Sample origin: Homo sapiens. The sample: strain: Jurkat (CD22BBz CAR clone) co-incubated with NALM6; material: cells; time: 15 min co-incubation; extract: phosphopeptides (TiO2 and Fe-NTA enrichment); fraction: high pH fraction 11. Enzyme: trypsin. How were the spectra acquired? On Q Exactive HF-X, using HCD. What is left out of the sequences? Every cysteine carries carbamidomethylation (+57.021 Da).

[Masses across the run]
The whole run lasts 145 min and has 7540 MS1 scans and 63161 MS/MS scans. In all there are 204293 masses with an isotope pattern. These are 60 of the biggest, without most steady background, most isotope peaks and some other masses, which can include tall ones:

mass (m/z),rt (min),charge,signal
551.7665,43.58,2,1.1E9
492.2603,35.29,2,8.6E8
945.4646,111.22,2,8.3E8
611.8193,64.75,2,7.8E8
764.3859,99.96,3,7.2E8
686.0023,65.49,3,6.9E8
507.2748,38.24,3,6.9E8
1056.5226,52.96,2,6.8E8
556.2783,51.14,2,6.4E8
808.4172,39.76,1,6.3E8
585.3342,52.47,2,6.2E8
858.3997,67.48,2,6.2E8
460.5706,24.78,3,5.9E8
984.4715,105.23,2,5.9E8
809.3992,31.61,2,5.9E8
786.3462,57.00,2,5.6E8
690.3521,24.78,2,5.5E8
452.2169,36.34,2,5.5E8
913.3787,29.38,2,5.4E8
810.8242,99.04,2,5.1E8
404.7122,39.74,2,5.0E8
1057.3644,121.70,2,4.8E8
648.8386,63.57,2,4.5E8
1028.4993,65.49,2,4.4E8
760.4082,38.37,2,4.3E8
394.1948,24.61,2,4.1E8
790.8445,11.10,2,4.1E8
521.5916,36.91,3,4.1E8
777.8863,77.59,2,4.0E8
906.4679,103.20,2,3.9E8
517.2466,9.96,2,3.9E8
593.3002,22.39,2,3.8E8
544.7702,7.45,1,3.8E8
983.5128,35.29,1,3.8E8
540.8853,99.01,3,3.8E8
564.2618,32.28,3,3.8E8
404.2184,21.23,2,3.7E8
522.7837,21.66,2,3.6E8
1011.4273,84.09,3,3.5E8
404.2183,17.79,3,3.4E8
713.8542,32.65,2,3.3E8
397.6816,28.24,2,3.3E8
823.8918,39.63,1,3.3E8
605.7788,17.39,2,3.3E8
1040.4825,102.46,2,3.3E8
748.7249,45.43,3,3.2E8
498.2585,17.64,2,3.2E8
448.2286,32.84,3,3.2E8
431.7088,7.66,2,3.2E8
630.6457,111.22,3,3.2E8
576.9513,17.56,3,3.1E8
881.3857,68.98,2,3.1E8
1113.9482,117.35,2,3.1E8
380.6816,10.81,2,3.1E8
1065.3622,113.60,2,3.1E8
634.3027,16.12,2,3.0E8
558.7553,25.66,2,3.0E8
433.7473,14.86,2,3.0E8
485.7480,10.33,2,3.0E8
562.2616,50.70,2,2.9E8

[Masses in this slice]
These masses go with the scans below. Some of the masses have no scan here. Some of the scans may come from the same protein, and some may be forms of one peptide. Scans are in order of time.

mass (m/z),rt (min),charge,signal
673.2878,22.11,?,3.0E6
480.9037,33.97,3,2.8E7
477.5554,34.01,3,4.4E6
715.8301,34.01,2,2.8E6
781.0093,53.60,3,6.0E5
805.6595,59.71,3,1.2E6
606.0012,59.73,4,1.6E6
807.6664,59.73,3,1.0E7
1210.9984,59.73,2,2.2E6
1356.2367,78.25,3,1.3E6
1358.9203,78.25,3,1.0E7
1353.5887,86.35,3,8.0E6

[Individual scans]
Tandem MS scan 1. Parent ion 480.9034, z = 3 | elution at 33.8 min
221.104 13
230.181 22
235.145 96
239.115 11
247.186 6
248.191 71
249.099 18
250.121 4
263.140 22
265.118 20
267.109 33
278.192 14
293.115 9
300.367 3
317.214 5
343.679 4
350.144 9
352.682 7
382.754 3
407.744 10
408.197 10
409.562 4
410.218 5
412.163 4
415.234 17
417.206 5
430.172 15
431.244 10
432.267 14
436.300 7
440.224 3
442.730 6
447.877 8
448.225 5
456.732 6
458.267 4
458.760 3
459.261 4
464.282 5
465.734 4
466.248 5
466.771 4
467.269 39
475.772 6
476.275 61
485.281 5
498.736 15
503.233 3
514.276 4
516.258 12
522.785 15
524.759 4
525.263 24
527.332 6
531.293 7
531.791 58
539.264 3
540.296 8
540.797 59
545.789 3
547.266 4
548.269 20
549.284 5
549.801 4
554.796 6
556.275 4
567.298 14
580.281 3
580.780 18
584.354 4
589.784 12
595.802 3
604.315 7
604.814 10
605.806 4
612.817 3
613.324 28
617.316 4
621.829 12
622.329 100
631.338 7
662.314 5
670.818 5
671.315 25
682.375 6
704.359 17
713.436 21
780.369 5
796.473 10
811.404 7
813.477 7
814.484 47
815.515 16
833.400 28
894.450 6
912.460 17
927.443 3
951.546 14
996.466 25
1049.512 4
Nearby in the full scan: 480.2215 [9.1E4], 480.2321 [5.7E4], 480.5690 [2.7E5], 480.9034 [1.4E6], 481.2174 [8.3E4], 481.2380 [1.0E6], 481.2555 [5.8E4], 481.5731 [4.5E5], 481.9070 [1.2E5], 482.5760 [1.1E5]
Possible sequences:
* VYEHTSR(+6.02)FS(+79.97)PK(+4.03), 0.99
Matched peaks:
248.19 y2
811.40 y6
912.46 y7
456.73 y7 2+
1049.51 y8
525.26 y8 2+
589.78 y9 2+
671.32 y10 2+
447.88 y10 3+
263.14 b2
440.22 b7 2+
230.18 y2-H2O
317.21 y3-H3PO4
464.28 y4-H3PO4
713.44 y6-H3PO4
814.48 y7-H3PO4
894.45 y7-H2O
407.74 y7-H3PO4 2+
448.23 y7-NH3 2+
951.55 y8-H3PO4
476.28 y8-H3PO4 2+
516.26 y8-H2O 2+
540.80 y9-H3PO4 2+
580.78 y9-H2O 2+
622.33 y10-H3PO4 2+
662.31 y10-H2O 2+
548.27 b9-H3PO4 2+
235.15 a2
221.10 internal HT-H2O
239.12 internal HT
249.10 internal EH-H2O
265.12 internal YE-CO
267.11 internal EH
293.12 internal YE
412.16 internal YEH-H2O
430.17 internal YEH

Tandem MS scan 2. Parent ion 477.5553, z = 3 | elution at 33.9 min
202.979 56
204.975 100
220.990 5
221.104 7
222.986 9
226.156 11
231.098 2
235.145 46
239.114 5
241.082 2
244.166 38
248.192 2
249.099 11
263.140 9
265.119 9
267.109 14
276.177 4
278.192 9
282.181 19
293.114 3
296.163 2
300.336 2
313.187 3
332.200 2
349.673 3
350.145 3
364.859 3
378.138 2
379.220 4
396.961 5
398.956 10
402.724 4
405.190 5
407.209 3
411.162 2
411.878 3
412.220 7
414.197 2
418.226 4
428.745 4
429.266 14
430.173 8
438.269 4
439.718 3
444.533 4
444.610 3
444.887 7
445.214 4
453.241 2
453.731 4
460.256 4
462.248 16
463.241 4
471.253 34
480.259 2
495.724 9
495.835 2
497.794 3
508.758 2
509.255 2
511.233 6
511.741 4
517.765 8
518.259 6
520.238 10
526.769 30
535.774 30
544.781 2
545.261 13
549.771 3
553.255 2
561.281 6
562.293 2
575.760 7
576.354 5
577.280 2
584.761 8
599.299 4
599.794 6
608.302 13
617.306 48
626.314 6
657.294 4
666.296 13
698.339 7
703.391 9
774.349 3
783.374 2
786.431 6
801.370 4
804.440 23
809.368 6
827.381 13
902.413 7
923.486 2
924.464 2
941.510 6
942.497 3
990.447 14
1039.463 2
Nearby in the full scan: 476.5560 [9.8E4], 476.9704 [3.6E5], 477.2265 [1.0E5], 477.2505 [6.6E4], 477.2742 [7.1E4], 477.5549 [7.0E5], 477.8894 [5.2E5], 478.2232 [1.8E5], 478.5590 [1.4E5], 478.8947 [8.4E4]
Compared with scan 1, the neutral mass is about 10.04 Da lighter. The peaks in common include scan 1's b2. Shifted by that mass, divided by the ion's charge: that scan's y6 to 801.37, y7 to 902.41, y8 to 1039.46, y8 2+ to 520.24, y9 2+ to 584.76.
Possible sequences:
* VYEHTSRFS(+79.97)PK, 0.98
Matched peaks:
244.17 y2
411.16 y3
801.37 y6
902.41 y7
1039.46 y8
520.24 y8 2+
584.76 y9 2+
666.30 y10 2+
444.53 y10 3+
263.14 b2
265.12 b4 2+
226.16 y2-H2O
313.19 y3-H3PO4
460.26 y4-H3PO4
703.39 y6-H3PO4
804.44 y7-H3PO4
402.72 y7-H3PO4 2+
941.51 y8-H3PO4
471.25 y8-H3PO4 2+
535.77 y9-H3PO4 2+
575.76 y9-H2O 2+
617.31 y10-H3PO4 2+
657.29 y10-H2O 2+
511.23 b4-H2O
545.26 b9-H3PO4 2+
235.15 a2
444.89 prec-H3PO4 3+
430.17 internal YEH

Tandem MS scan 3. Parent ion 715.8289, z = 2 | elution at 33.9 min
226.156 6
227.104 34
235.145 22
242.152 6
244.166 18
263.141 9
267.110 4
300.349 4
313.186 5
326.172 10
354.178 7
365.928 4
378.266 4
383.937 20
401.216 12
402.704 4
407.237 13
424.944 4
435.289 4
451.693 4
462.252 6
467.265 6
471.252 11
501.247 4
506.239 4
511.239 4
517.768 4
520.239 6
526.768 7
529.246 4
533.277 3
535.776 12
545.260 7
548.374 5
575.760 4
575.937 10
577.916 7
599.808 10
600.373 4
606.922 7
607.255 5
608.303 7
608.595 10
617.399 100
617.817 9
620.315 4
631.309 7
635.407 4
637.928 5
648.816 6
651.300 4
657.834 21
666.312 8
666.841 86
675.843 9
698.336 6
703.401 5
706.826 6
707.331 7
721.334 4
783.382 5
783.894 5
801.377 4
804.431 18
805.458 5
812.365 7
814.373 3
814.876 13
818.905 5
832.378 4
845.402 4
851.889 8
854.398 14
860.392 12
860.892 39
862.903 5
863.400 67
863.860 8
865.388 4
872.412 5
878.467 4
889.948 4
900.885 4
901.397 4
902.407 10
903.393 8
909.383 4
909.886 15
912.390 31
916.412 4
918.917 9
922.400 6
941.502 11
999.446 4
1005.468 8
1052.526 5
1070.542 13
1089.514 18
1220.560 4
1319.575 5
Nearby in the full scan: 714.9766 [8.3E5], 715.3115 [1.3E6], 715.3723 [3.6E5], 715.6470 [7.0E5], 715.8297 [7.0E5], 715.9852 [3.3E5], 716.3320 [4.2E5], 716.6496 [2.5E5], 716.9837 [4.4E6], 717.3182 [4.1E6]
Same neutral mass as scan 2, at another charge and at about the same time. The peaks in common include that scan's b2, y2, y6, y7 and y8 2+.
Possible sequences:
* VYEHTSRFS(+79.97)PK, 0.90
* VYEHTS(+79.97)RFSPK, 0.10
Matched peaks, taking the likeliest candidate:
244.17 y2
801.38 y6
902.41 y7
520.24 y8 2+
263.14 b2
529.25 b4
226.16 y2-H2O
313.19 y3-H3PO4
703.40 y6-H3PO4
804.43 y7-H3PO4
941.50 y8-H3PO4
471.25 y8-H3PO4 2+
1070.54 y9-H3PO4
535.78 y9-H3PO4 2+
575.76 y9-H2O 2+
511.24 b4-H2O
1089.51 b9-H3PO4
545.26 b9-H3PO4 2+
235.15 a2
501.25 a4
666.84 prec-H3PO4 2+
706.83 prec-H2O 2+
707.33 prec-H2O 2+ isotope

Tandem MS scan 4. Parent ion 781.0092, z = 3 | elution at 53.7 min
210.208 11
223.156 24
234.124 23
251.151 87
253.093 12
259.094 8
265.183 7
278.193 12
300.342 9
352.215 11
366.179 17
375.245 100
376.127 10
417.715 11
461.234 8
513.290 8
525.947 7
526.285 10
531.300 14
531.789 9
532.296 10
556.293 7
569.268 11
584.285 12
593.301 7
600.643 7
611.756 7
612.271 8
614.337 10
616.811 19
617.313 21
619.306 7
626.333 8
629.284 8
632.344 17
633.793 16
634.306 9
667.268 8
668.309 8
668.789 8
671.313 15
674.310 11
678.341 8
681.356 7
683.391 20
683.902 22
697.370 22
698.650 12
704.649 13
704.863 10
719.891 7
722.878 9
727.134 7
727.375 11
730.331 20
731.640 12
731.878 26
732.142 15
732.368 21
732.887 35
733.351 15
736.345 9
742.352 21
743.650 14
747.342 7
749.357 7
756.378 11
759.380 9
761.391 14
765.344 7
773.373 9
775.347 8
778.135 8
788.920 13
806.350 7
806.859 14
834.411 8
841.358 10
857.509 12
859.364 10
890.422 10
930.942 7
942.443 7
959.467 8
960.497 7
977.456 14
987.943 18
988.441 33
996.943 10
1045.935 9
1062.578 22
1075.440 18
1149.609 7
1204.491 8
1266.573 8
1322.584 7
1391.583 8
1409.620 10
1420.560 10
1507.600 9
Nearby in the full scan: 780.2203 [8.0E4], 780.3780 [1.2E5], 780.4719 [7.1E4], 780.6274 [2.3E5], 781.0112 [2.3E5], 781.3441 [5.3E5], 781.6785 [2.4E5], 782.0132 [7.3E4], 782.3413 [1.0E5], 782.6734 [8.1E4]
Possible sequences:
* LHDFLAHSSEESEETSS(+79.97)PPR(+6.02), 0.90
* LHDFLAHSSEESEETS(+79.97)SPPR(+6.02), 0.05
Matched peaks, taking the likeliest candidate:
278.19 y2
375.25 y3
629.28 y5
730.33 y6
859.36 y7
1075.44 y9
1204.49 y10
667.27 y11 2+
1420.56 y12
1507.60 y13
988.44 y17 2+
1045.94 y18 2+
251.15 b2
366.18 b3
626.33 b5
697.37 b6
834.41 b7
417.72 b7 2+
461.23 b8 2+
569.27 b10 2+
1266.57 b11
633.79 b11 2+
806.35 b14 2+
531.30 y5-H3PO4
632.34 y6-H3PO4
761.39 y7-H3PO4
841.36 y7-H2O
890.42 y8-H3PO4
977.46 y9-H3PO4
1322.58 y12-H3PO4
1409.62 y13-H3PO4
996.94 y18-H3PO4 2+
668.31 b12-H2O 2+
223.16 a2
775.35 prec-NH3 3+
253.09 internal HD
259.09 internal EE

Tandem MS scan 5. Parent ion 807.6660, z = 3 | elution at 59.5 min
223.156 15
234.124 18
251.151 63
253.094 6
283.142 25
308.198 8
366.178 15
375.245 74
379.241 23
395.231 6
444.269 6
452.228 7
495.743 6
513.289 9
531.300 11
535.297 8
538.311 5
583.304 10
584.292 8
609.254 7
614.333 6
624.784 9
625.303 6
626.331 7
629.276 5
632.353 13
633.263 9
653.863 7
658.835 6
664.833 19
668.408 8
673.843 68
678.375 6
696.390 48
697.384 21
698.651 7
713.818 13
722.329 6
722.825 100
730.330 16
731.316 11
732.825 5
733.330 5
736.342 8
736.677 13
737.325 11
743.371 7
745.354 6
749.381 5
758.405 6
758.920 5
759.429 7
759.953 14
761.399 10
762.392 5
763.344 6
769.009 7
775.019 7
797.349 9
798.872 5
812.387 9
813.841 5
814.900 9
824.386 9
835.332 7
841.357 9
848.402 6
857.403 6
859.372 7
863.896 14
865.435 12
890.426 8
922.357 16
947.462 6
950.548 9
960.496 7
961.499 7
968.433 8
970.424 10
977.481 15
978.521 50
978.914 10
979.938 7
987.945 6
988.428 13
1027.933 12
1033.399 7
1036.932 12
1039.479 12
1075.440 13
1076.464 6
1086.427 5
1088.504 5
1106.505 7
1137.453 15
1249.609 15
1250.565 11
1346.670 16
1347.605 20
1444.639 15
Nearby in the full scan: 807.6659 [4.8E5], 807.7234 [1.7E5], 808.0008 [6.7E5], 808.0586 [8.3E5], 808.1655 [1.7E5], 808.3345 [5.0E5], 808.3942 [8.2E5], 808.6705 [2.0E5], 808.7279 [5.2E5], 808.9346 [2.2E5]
Relative to scan 4, this peptide measures about 79.97 Da heavier. Recurring here: scan 4's b2, b3, b5, y3, y5, y6, y7 and y9. Moved by the same mass, divided by the ion's charge: scan 4's b10 2+ to 609.25.
Possible sequences:
* LHDFLAHS(+79.97)SEESEETSS(+79.97)PPR(+6.02), 0.85
* LHDFLAHSS(+79.97)EESEETSS(+79.97)PPR(+6.02), 0.10
Matched peaks, taking the likeliest candidate:
375.25 y3
629.28 y5
730.33 y6
859.37 y7
1075.44 y9
251.15 b2
366.18 b3
626.33 b5
609.25 b10 2+
444.27 y4-H3PO4
531.30 y5-H3PO4
632.35 y6-H3PO4
841.36 y7-H2O
890.43 y8-H3PO4
1106.51 y10-H3PO4
1036.93 y18-H3PO4 2+
452.23 b8-H3PO4 2+
495.74 b9-H3PO4 2+
624.78 b11-H3PO4 2+
732.83 b13-H3PO4 2+
797.35 b14-H3PO4 2+
223.16 a2
733.33 b13-H3PO4 2+ isotope

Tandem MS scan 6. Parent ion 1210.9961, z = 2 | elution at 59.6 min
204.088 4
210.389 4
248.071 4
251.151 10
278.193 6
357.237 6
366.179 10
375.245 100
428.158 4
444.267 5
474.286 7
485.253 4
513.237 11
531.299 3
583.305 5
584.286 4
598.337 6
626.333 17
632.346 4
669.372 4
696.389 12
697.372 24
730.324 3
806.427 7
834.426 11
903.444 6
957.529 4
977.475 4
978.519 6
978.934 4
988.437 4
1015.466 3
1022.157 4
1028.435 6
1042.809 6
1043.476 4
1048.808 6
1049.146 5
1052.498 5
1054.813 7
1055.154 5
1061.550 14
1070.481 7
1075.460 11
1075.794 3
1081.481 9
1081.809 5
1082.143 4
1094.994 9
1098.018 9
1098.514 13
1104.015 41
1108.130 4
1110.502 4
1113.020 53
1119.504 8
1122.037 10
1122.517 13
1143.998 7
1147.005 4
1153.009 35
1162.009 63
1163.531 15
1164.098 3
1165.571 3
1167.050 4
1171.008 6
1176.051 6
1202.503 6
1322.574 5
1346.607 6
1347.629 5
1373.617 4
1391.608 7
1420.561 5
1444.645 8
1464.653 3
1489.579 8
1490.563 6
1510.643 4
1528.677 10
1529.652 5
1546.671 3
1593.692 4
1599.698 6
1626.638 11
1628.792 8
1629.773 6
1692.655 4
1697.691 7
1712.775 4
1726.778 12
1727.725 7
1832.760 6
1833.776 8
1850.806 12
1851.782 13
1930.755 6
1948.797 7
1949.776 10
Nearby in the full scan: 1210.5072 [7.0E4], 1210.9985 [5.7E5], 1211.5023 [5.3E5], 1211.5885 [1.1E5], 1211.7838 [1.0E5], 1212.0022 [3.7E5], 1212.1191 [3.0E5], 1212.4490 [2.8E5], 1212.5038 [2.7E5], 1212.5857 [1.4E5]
Same neutral mass as scan 5, in a different charge state and at about the same time. The peaks in common include that scan's b2, b3, b5, y3 and y6.
Possible sequences:
* LHDFLAHS(+79.97)SEESEETSS(+79.97)PPR(+6.02), 0.95
Matched peaks:
278.19 y2
375.25 y3
730.32 y6
1420.56 y12
251.15 b2
366.18 b3
626.33 b5
697.37 b6
834.43 b7
357.24 y3-H2O
444.27 y4-H3PO4
531.30 y5-H3PO4
632.35 y6-H3PO4
977.48 y9-H3PO4
1322.57 y12-H3PO4
1489.58 y13-H3PO4
1626.64 y14-H3PO4
1697.69 y15-H3PO4
903.44 b8-H3PO4
1464.65 b13-H3PO4
1593.69 b14-H3PO4
598.34 a5
669.37 a6
806.43 a7
1162.01 prec-H3PO4 2+

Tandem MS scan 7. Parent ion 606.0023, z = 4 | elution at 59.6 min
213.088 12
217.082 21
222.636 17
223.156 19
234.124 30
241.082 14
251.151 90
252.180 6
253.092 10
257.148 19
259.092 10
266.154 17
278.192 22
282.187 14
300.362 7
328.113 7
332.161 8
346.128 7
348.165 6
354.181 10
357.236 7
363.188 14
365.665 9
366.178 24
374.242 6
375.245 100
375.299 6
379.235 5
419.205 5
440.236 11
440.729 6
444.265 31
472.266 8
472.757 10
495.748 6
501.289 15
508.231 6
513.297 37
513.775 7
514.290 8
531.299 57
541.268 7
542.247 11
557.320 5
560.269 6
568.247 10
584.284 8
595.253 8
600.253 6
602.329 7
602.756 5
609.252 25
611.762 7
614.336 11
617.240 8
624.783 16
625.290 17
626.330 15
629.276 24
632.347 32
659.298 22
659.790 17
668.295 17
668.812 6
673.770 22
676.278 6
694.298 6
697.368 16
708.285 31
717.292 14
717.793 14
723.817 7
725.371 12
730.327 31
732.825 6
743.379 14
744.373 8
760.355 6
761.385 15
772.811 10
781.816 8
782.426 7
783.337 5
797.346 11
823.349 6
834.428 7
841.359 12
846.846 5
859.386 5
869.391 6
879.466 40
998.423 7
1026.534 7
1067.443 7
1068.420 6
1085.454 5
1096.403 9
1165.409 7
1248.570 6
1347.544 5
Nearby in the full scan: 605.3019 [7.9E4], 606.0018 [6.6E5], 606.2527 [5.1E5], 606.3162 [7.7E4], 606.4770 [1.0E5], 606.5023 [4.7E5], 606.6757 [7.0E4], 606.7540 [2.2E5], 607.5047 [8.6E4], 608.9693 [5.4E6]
Same neutral mass as scan 6, at another charge and at about the same time. Recurring here: scan 6's b2, b3, b5, b6, b7, y2, y3 and y6.
Possible sequences:
* LHDFLAHS(+79.97)SEESEETSS(+79.97)PPR(+6.02), 0.60
* LHDFLAHSS(+79.97)EESEETSS(+79.97)PPR(+6.02), 0.40
Matched peaks, taking the likeliest candidate:
278.19 y2
375.25 y3
542.25 y4
629.28 y5
730.33 y6
365.67 y6 2+
251.15 b2
366.18 b3
626.33 b5
697.37 b6
834.43 b7
609.25 b10 2+
673.77 b11 2+
717.29 b12 2+
781.82 b13 2+
357.24 y3-H2O
444.27 y4-H3PO4
222.64 y4-H3PO4 2+
531.30 y5-H3PO4
266.15 y5-H3PO4 2+
632.35 y6-H3PO4
761.39 y7-H3PO4
841.36 y7-H2O
348.17 b3-H2O
495.75 b9-H3PO4 2+
560.27 b10-H3PO4 2+
600.25 b10-H2O 2+
1248.57 b11-H3PO4
624.78 b11-H3PO4 2+
708.29 b12-H2O 2+
732.83 b13-H3PO4 2+
772.81 b13-H2O 2+
797.35 b14-H3PO4 2+
223.16 a2
217.08 internal SE
241.08 internal EE-H2O
253.09 internal HD
259.09 internal EE
328.11 internal SEE-H2O
346.13 internal SEE
625.29 b11-H3PO4 2+ isotope
717.79 b12 2+ isotope

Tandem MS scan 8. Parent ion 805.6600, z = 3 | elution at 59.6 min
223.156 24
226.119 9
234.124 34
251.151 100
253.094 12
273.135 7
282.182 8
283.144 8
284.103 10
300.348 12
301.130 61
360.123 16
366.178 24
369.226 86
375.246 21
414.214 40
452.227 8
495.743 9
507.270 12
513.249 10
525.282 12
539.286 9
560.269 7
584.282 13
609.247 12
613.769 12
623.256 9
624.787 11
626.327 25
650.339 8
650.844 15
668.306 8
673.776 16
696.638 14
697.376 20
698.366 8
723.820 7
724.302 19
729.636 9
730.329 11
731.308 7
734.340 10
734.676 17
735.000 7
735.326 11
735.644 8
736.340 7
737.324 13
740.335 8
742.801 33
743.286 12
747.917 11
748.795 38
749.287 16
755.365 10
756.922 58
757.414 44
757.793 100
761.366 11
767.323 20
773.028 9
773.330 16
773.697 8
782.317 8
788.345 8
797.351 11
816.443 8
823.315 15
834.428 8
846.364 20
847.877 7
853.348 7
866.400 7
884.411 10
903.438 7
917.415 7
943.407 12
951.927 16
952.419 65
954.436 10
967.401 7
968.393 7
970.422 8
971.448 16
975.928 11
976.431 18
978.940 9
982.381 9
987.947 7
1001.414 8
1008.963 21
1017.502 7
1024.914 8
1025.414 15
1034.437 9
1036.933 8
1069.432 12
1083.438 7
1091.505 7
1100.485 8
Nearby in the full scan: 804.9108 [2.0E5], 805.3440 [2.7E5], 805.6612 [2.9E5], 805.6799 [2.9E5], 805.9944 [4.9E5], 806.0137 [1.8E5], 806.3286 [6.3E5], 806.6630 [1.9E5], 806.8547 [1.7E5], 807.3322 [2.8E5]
Relative to scan 5, this peptide measures about 6.02 Da lighter. The peaks in common include scan 5's b2, b3, b5 and b10 2+. Shifted by that mass: that scan's y3 to 369.23, y5 to 623.26, y6 to 724.30, y7 to 853.35, y9 to 1069.43.
Possible sequences:
* LHDFLAHS(+79.97)SEESEETSS(+79.97)PPR, 0.70
* LHDFLAHS(+79.97)SEESEETS(+79.97)SPPR, 0.15
* LHDFLAHSS(+79.97)EESEETSS(+79.97)PPR, 0.10
Matched peaks, taking the likeliest candidate:
369.23 y3
623.26 y5
724.30 y6
853.35 y7
982.38 y8
1069.43 y9
1025.41 y17 2+
251.15 b2
366.18 b3
513.25 b4
626.33 b5
697.38 b6
834.43 b7
1001.41 b8
609.25 b10 2+
673.78 b11 2+
525.28 y5-H3PO4
755.37 y7-H3PO4
884.41 y8-H3PO4
971.45 y9-H3PO4
1100.49 y10-H3PO4
903.44 b8-H3PO4
452.23 b8-H3PO4 2+
495.74 b9-H3PO4 2+
560.27 b10-H3PO4 2+
624.79 b11-H3PO4 2+
668.31 b12-H3PO4 2+
797.35 b14-H3PO4 2+
847.88 b15-H3PO4 2+
223.16 a2

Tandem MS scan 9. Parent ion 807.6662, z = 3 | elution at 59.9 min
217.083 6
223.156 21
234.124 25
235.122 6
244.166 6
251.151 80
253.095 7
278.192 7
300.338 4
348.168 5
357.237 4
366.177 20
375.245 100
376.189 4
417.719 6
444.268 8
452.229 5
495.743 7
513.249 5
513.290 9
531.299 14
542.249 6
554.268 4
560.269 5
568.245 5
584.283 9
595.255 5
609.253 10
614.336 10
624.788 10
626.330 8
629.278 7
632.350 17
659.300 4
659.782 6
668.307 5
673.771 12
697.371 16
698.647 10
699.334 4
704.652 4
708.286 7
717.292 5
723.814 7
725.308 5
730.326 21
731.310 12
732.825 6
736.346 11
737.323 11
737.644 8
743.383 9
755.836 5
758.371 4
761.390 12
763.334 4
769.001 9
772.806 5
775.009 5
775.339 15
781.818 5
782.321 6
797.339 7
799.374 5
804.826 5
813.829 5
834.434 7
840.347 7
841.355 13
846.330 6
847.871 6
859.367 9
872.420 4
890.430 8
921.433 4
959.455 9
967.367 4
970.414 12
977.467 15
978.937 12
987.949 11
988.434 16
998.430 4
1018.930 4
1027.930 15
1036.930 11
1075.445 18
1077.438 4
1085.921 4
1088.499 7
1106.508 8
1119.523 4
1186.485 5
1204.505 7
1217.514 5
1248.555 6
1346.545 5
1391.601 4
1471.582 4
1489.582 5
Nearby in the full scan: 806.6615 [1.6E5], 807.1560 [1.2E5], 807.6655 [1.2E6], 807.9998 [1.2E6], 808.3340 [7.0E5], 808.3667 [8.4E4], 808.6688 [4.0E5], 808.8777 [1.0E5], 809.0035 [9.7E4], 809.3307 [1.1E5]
Same precursor as scan 5 and at about the same time. The peaks in common include scan 5's b3, b5, b10 2+, y3, y5, y6, y7 and y9.
Possible sequences:
* LHDFLAHS(+79.97)SEESEETSS(+79.97)PPR(+6.02), 0.95
Matched peaks:
278.19 y2
375.25 y3
542.25 y4
629.28 y5
730.33 y6
859.37 y7
1075.45 y9
1204.51 y10
1085.92 y18 2+
251.15 b2
366.18 b3
513.25 b4
626.33 b5
697.37 b6
834.43 b7
417.72 b7 2+
1217.51 b10
609.25 b10 2+
1346.55 b11
673.77 b11 2+
717.29 b12 2+
781.82 b13 2+
846.33 b14 2+
357.24 y3-H2O
444.27 y4-H3PO4
531.30 y5-H3PO4
632.35 y6-H3PO4
761.39 y7-H3PO4
841.36 y7-H2O
890.43 y8-H3PO4
970.41 y8-H2O
977.47 y9-H3PO4
1106.51 y10-H3PO4
1186.49 y10-H2O
1489.58 y13-H3PO4
813.83 y14-H3PO4 2+
1036.93 y18-H3PO4 2+
348.17 b3-H2O
452.23 b8-H3PO4 2+
495.74 b9-H3PO4 2+
1119.52 b10-H3PO4
560.27 b10-H3PO4 2+
1248.56 b11-H3PO4
624.79 b11-H3PO4 2+
668.31 b12-H3PO4 2+
708.29 b12-H2O 2+
732.83 b13-H3PO4 2+
772.81 b13-H2O 2+
797.34 b14-H3PO4 2+
847.87 b15-H3PO4 2+
223.16 a2
775.01 prec-H3PO4 3+
217.08 internal SE
253.10 internal HD
376.19 internal DFL
782.32 b13 2+ isotope

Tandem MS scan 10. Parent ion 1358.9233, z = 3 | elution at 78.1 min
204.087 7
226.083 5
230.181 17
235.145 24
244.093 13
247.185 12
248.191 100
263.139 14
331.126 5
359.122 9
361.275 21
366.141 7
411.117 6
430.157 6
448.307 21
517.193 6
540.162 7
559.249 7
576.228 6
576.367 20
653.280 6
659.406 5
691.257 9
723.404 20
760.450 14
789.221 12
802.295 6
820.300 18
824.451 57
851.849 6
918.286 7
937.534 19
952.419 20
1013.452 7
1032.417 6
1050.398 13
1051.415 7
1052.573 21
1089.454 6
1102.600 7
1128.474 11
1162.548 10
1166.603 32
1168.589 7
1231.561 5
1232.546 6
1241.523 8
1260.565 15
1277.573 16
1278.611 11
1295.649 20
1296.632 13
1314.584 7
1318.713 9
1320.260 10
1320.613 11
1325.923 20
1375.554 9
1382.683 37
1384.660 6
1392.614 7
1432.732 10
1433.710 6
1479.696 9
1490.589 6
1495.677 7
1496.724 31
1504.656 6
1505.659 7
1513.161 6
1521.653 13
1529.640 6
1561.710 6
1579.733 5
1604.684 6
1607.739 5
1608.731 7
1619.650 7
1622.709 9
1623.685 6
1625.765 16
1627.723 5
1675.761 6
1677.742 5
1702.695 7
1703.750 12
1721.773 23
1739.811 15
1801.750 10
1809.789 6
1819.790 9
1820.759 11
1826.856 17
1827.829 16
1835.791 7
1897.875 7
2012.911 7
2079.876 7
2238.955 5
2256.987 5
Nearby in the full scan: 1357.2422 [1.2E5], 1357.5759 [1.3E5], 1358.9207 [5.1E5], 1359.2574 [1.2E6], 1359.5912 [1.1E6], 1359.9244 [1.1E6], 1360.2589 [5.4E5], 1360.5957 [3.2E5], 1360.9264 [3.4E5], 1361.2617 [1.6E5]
Possible sequences:
* YVES(+79.97)DDEK(+4.03)PLDDETVNEDASNENSENDITM(+15.99)QSLPK(+4.03), 0.99
Matched peaks:
248.19 y2
361.28 y3
448.31 y4
576.37 y5
723.40 y6
824.45 y7
937.53 y8
1052.57 y9
1166.60 y10
1295.65 y11
1382.68 y12
1496.72 y13
1625.77 y14
1739.81 y15
1826.86 y16
1897.88 y17
2012.91 y18
1513.16 y27 2+
263.14 b2
918.29 b7
1050.40 b8
1375.55 b11
1490.59 b12
1619.65 b13
230.18 y2-H2O
659.41 y6-CH4SO
760.45 y7-CH4SO
1102.60 y10-CH4SO
1278.61 y11-NH3
1432.73 y13-CH4SO
1479.70 y13-NH3
1607.74 y14-H2O
1608.73 y14-NH3
2238.96 y20-NH3
1504.66 y27-NH3 2+
576.23 b5-H3PO4
691.26 b6-H3PO4
820.30 b7-H3PO4
952.42 b8-H3PO4
517.19 b8-NH3 2+
1162.55 b10-H3PO4
1277.57 b11-H3PO4
1392.61 b12-H3PO4
1521.65 b13-H3PO4
1622.71 b14-H3PO4
851.85 b14-H2O 2+
1721.77 b15-H3PO4
1801.75 b15-H2O
2079.88 b18-H3PO4
235.15 a2
226.08 internal NE-H2O
244.09 internal NE
331.13 internal SNE
359.12 internal NED
430.16 internal NEDA

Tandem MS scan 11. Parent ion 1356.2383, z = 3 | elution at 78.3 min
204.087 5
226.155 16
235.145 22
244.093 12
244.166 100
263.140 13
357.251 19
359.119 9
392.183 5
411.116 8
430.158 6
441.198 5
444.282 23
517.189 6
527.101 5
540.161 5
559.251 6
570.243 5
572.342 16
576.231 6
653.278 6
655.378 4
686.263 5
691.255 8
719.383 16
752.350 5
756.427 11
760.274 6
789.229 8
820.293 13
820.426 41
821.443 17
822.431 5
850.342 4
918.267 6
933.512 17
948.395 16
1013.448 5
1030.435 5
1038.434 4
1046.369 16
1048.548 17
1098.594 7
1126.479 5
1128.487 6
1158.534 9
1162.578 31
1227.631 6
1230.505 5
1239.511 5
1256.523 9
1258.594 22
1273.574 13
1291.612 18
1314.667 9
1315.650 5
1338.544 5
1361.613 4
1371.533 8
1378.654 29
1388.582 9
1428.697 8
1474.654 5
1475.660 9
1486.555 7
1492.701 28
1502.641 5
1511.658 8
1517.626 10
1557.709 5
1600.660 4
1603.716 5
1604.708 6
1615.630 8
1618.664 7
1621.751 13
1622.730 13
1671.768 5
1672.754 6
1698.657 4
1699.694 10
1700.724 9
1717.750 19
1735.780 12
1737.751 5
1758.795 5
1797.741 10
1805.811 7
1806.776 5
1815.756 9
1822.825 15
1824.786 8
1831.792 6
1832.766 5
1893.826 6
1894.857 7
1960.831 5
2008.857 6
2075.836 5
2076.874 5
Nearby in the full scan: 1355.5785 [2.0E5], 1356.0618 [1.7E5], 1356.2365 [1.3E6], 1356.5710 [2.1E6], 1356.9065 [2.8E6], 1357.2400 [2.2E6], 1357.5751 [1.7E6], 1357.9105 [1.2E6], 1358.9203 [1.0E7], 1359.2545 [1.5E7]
Possible sequences:
* YVES(+79.97)DDEKPLDDETVNEDASNENSENDITM(+15.99)QSLPK, 0.99
Matched peaks:
244.17 y2
357.25 y3
444.28 y4
572.34 y5
719.38 y6
820.43 y7
933.51 y8
1048.55 y9
1162.58 y10
1291.61 y11
1378.65 y12
1492.70 y13
1621.75 y14
1735.78 y15
1822.83 y16
1893.83 y17
2008.86 y18
1126.48 y20 2+
263.14 b2
392.18 b3
789.23 b6
918.27 b7
1046.37 b8
1256.52 b10
1371.53 b11
686.26 b11 2+
1486.56 b12
1615.63 b13
1815.76 b15
226.16 y2-H2O
655.38 y6-CH4SO
756.43 y7-CH4SO
1227.63 y11-CH4SO
1361.61 y12-NH3
1428.70 y13-CH4SO
1475.66 y13-NH3
1603.72 y14-H2O
1604.71 y14-NH3
1805.81 y16-NH3
1502.64 y27-NH3 2+
576.23 b5-H3PO4
691.26 b6-H3PO4
820.29 b7-H3PO4
948.40 b8-H3PO4
1158.53 b10-H3PO4
1273.57 b11-H3PO4
1388.58 b12-H3PO4
1517.63 b13-H3PO4
1618.66 b14-H3PO4
1698.66 b14-H2O
1717.75 b15-H3PO4
1797.74 b15-H2O
1831.79 b16-H3PO4
1960.83 b17-H3PO4
2075.84 b18-H3PO4
1038.43 b18-H3PO4 2+
235.15 a2
244.09 internal NE
359.12 internal NED
430.16 internal NEDA
441.20 internal PLDD
527.10 internal ES(+79.97)DD
570.24 internal PLDDE

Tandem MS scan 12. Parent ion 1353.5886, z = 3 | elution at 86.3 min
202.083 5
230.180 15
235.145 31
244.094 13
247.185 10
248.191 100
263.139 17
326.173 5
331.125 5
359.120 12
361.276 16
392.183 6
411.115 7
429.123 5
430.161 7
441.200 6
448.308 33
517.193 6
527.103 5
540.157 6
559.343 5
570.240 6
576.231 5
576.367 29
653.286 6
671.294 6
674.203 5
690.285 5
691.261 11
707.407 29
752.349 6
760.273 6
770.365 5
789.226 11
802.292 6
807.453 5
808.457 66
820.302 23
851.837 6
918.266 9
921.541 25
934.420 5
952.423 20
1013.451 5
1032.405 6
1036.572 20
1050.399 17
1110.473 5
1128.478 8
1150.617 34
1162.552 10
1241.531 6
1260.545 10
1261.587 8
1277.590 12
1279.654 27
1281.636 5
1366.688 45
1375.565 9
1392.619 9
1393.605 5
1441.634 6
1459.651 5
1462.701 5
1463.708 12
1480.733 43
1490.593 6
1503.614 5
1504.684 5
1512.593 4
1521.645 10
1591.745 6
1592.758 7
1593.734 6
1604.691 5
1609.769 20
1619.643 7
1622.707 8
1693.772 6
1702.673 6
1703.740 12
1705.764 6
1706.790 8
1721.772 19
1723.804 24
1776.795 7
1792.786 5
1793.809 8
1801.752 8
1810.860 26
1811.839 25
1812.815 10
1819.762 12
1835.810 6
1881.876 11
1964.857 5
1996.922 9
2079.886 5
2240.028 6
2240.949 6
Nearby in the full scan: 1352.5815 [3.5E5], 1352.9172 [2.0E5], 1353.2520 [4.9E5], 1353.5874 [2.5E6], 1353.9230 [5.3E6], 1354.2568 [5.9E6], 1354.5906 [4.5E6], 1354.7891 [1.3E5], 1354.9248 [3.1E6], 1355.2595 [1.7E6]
Compared with scan 10, the neutral mass is about 16.00 Da lighter. Recurring here: that scan's b8, b11, b12, b13, y2, y3, y4 and y5. Moved by the same mass: that scan's y6 to 707.41, y7 to 808.46, y8 to 921.54, y9 to 1036.57, y10 to 1150.62.
Possible sequences:
* YVES(+79.97)DDEK(+4.03)PLDDETVNEDASNENSENDITMQSLPK(+4.03), 0.99
Matched peaks:
248.19 y2
361.28 y3
448.31 y4
576.37 y5
707.41 y6
808.46 y7
921.54 y8
1036.57 y9
1150.62 y10
1279.65 y11
1366.69 y12
1480.73 y13
1609.77 y14
1723.80 y15
1810.86 y16
1881.88 y17
1996.92 y18
263.14 b2
392.18 b3
674.20 b5
1050.40 b8
1260.55 b10
1375.57 b11
1490.59 b12
1619.64 b13
1819.76 b15
230.18 y2-H2O
559.34 y5-NH3
1463.71 y13-NH3
1591.75 y14-H2O
1592.76 y14-NH3
1706.79 y15-NH3
1793.81 y16-NH3
576.23 b5-H3PO4
691.26 b6-H3PO4
820.30 b7-H3PO4
952.42 b8-H3PO4
517.19 b8-NH3 2+
1162.55 b10-H3PO4
1277.59 b11-H3PO4
1392.62 b12-H3PO4
1521.65 b13-H3PO4
1622.71 b14-H3PO4
1702.67 b14-H2O
851.84 b14-H2O 2+
1721.77 b15-H3PO4
1801.75 b15-H2O
1835.81 b16-H3PO4
1964.86 b17-H3PO4
2079.89 b18-H3PO4
235.15 a2
202.08 internal SN
244.09 internal NE
326.17 internal PLD
331.13 internal SNE
359.12 internal NED
430.16 internal NEDA
441.20 internal PLDD
527.10 internal ES(+79.97)DD
570.24 internal PLDDE
671.29 internal PLDDET

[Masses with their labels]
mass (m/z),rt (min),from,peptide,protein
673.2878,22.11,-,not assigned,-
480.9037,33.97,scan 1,VYEHTSR(+6.02)FS(+79.97)PK(+4.03),ATRX
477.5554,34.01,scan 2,VYEHTSRFS(+79.97)PK,ATRX
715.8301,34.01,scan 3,VYEHTSRFS(+79.97)PK (site uncertain),ATRX
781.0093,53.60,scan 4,LHDFLAHSSEESEETSS(+79.97)PPR(+6.02) (site uncertain),ATRX
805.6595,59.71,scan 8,LHDFLAHS(+79.97)SEESEETSS(+79.97)PPR (site uncertain),ATRX
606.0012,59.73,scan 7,LHDFLAHS(+79.97)SEESEETSS(+79.97)PPR(+6.02) (site uncertain),ATRX
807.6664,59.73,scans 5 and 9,LHDFLAHS(+79.97)SEESEETSS(+79.97)PPR(+6.02),ATRX
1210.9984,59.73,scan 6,LHDFLAHS(+79.97)SEESEETSS(+79.97)PPR(+6.02),ATRX
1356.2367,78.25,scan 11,YVES(+79.97)DDEKPLDDETVNEDASNENSENDITM(+15.99)QSLPK,ATRX
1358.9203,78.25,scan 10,YVES(+79.97)DDEK(+4.03)PLDDETVNEDASNENSENDITM(+15.99)QSLPK(+4.03),ATRX
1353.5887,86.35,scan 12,YVES(+79.97)DDEK(+4.03)PLDDETVNEDASNENSENDITMQSLPK(+4.03),ATRX

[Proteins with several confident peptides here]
- Scans 1, 2, 3, 4, 5, 6, 7, 8, 9, 10, 11 and 12: 3 peptides of Transcriptional regulator ATRX (ATRX, P46100). These scans cover residues 18-37, 89-123 and 308-318 of its 2492 residues.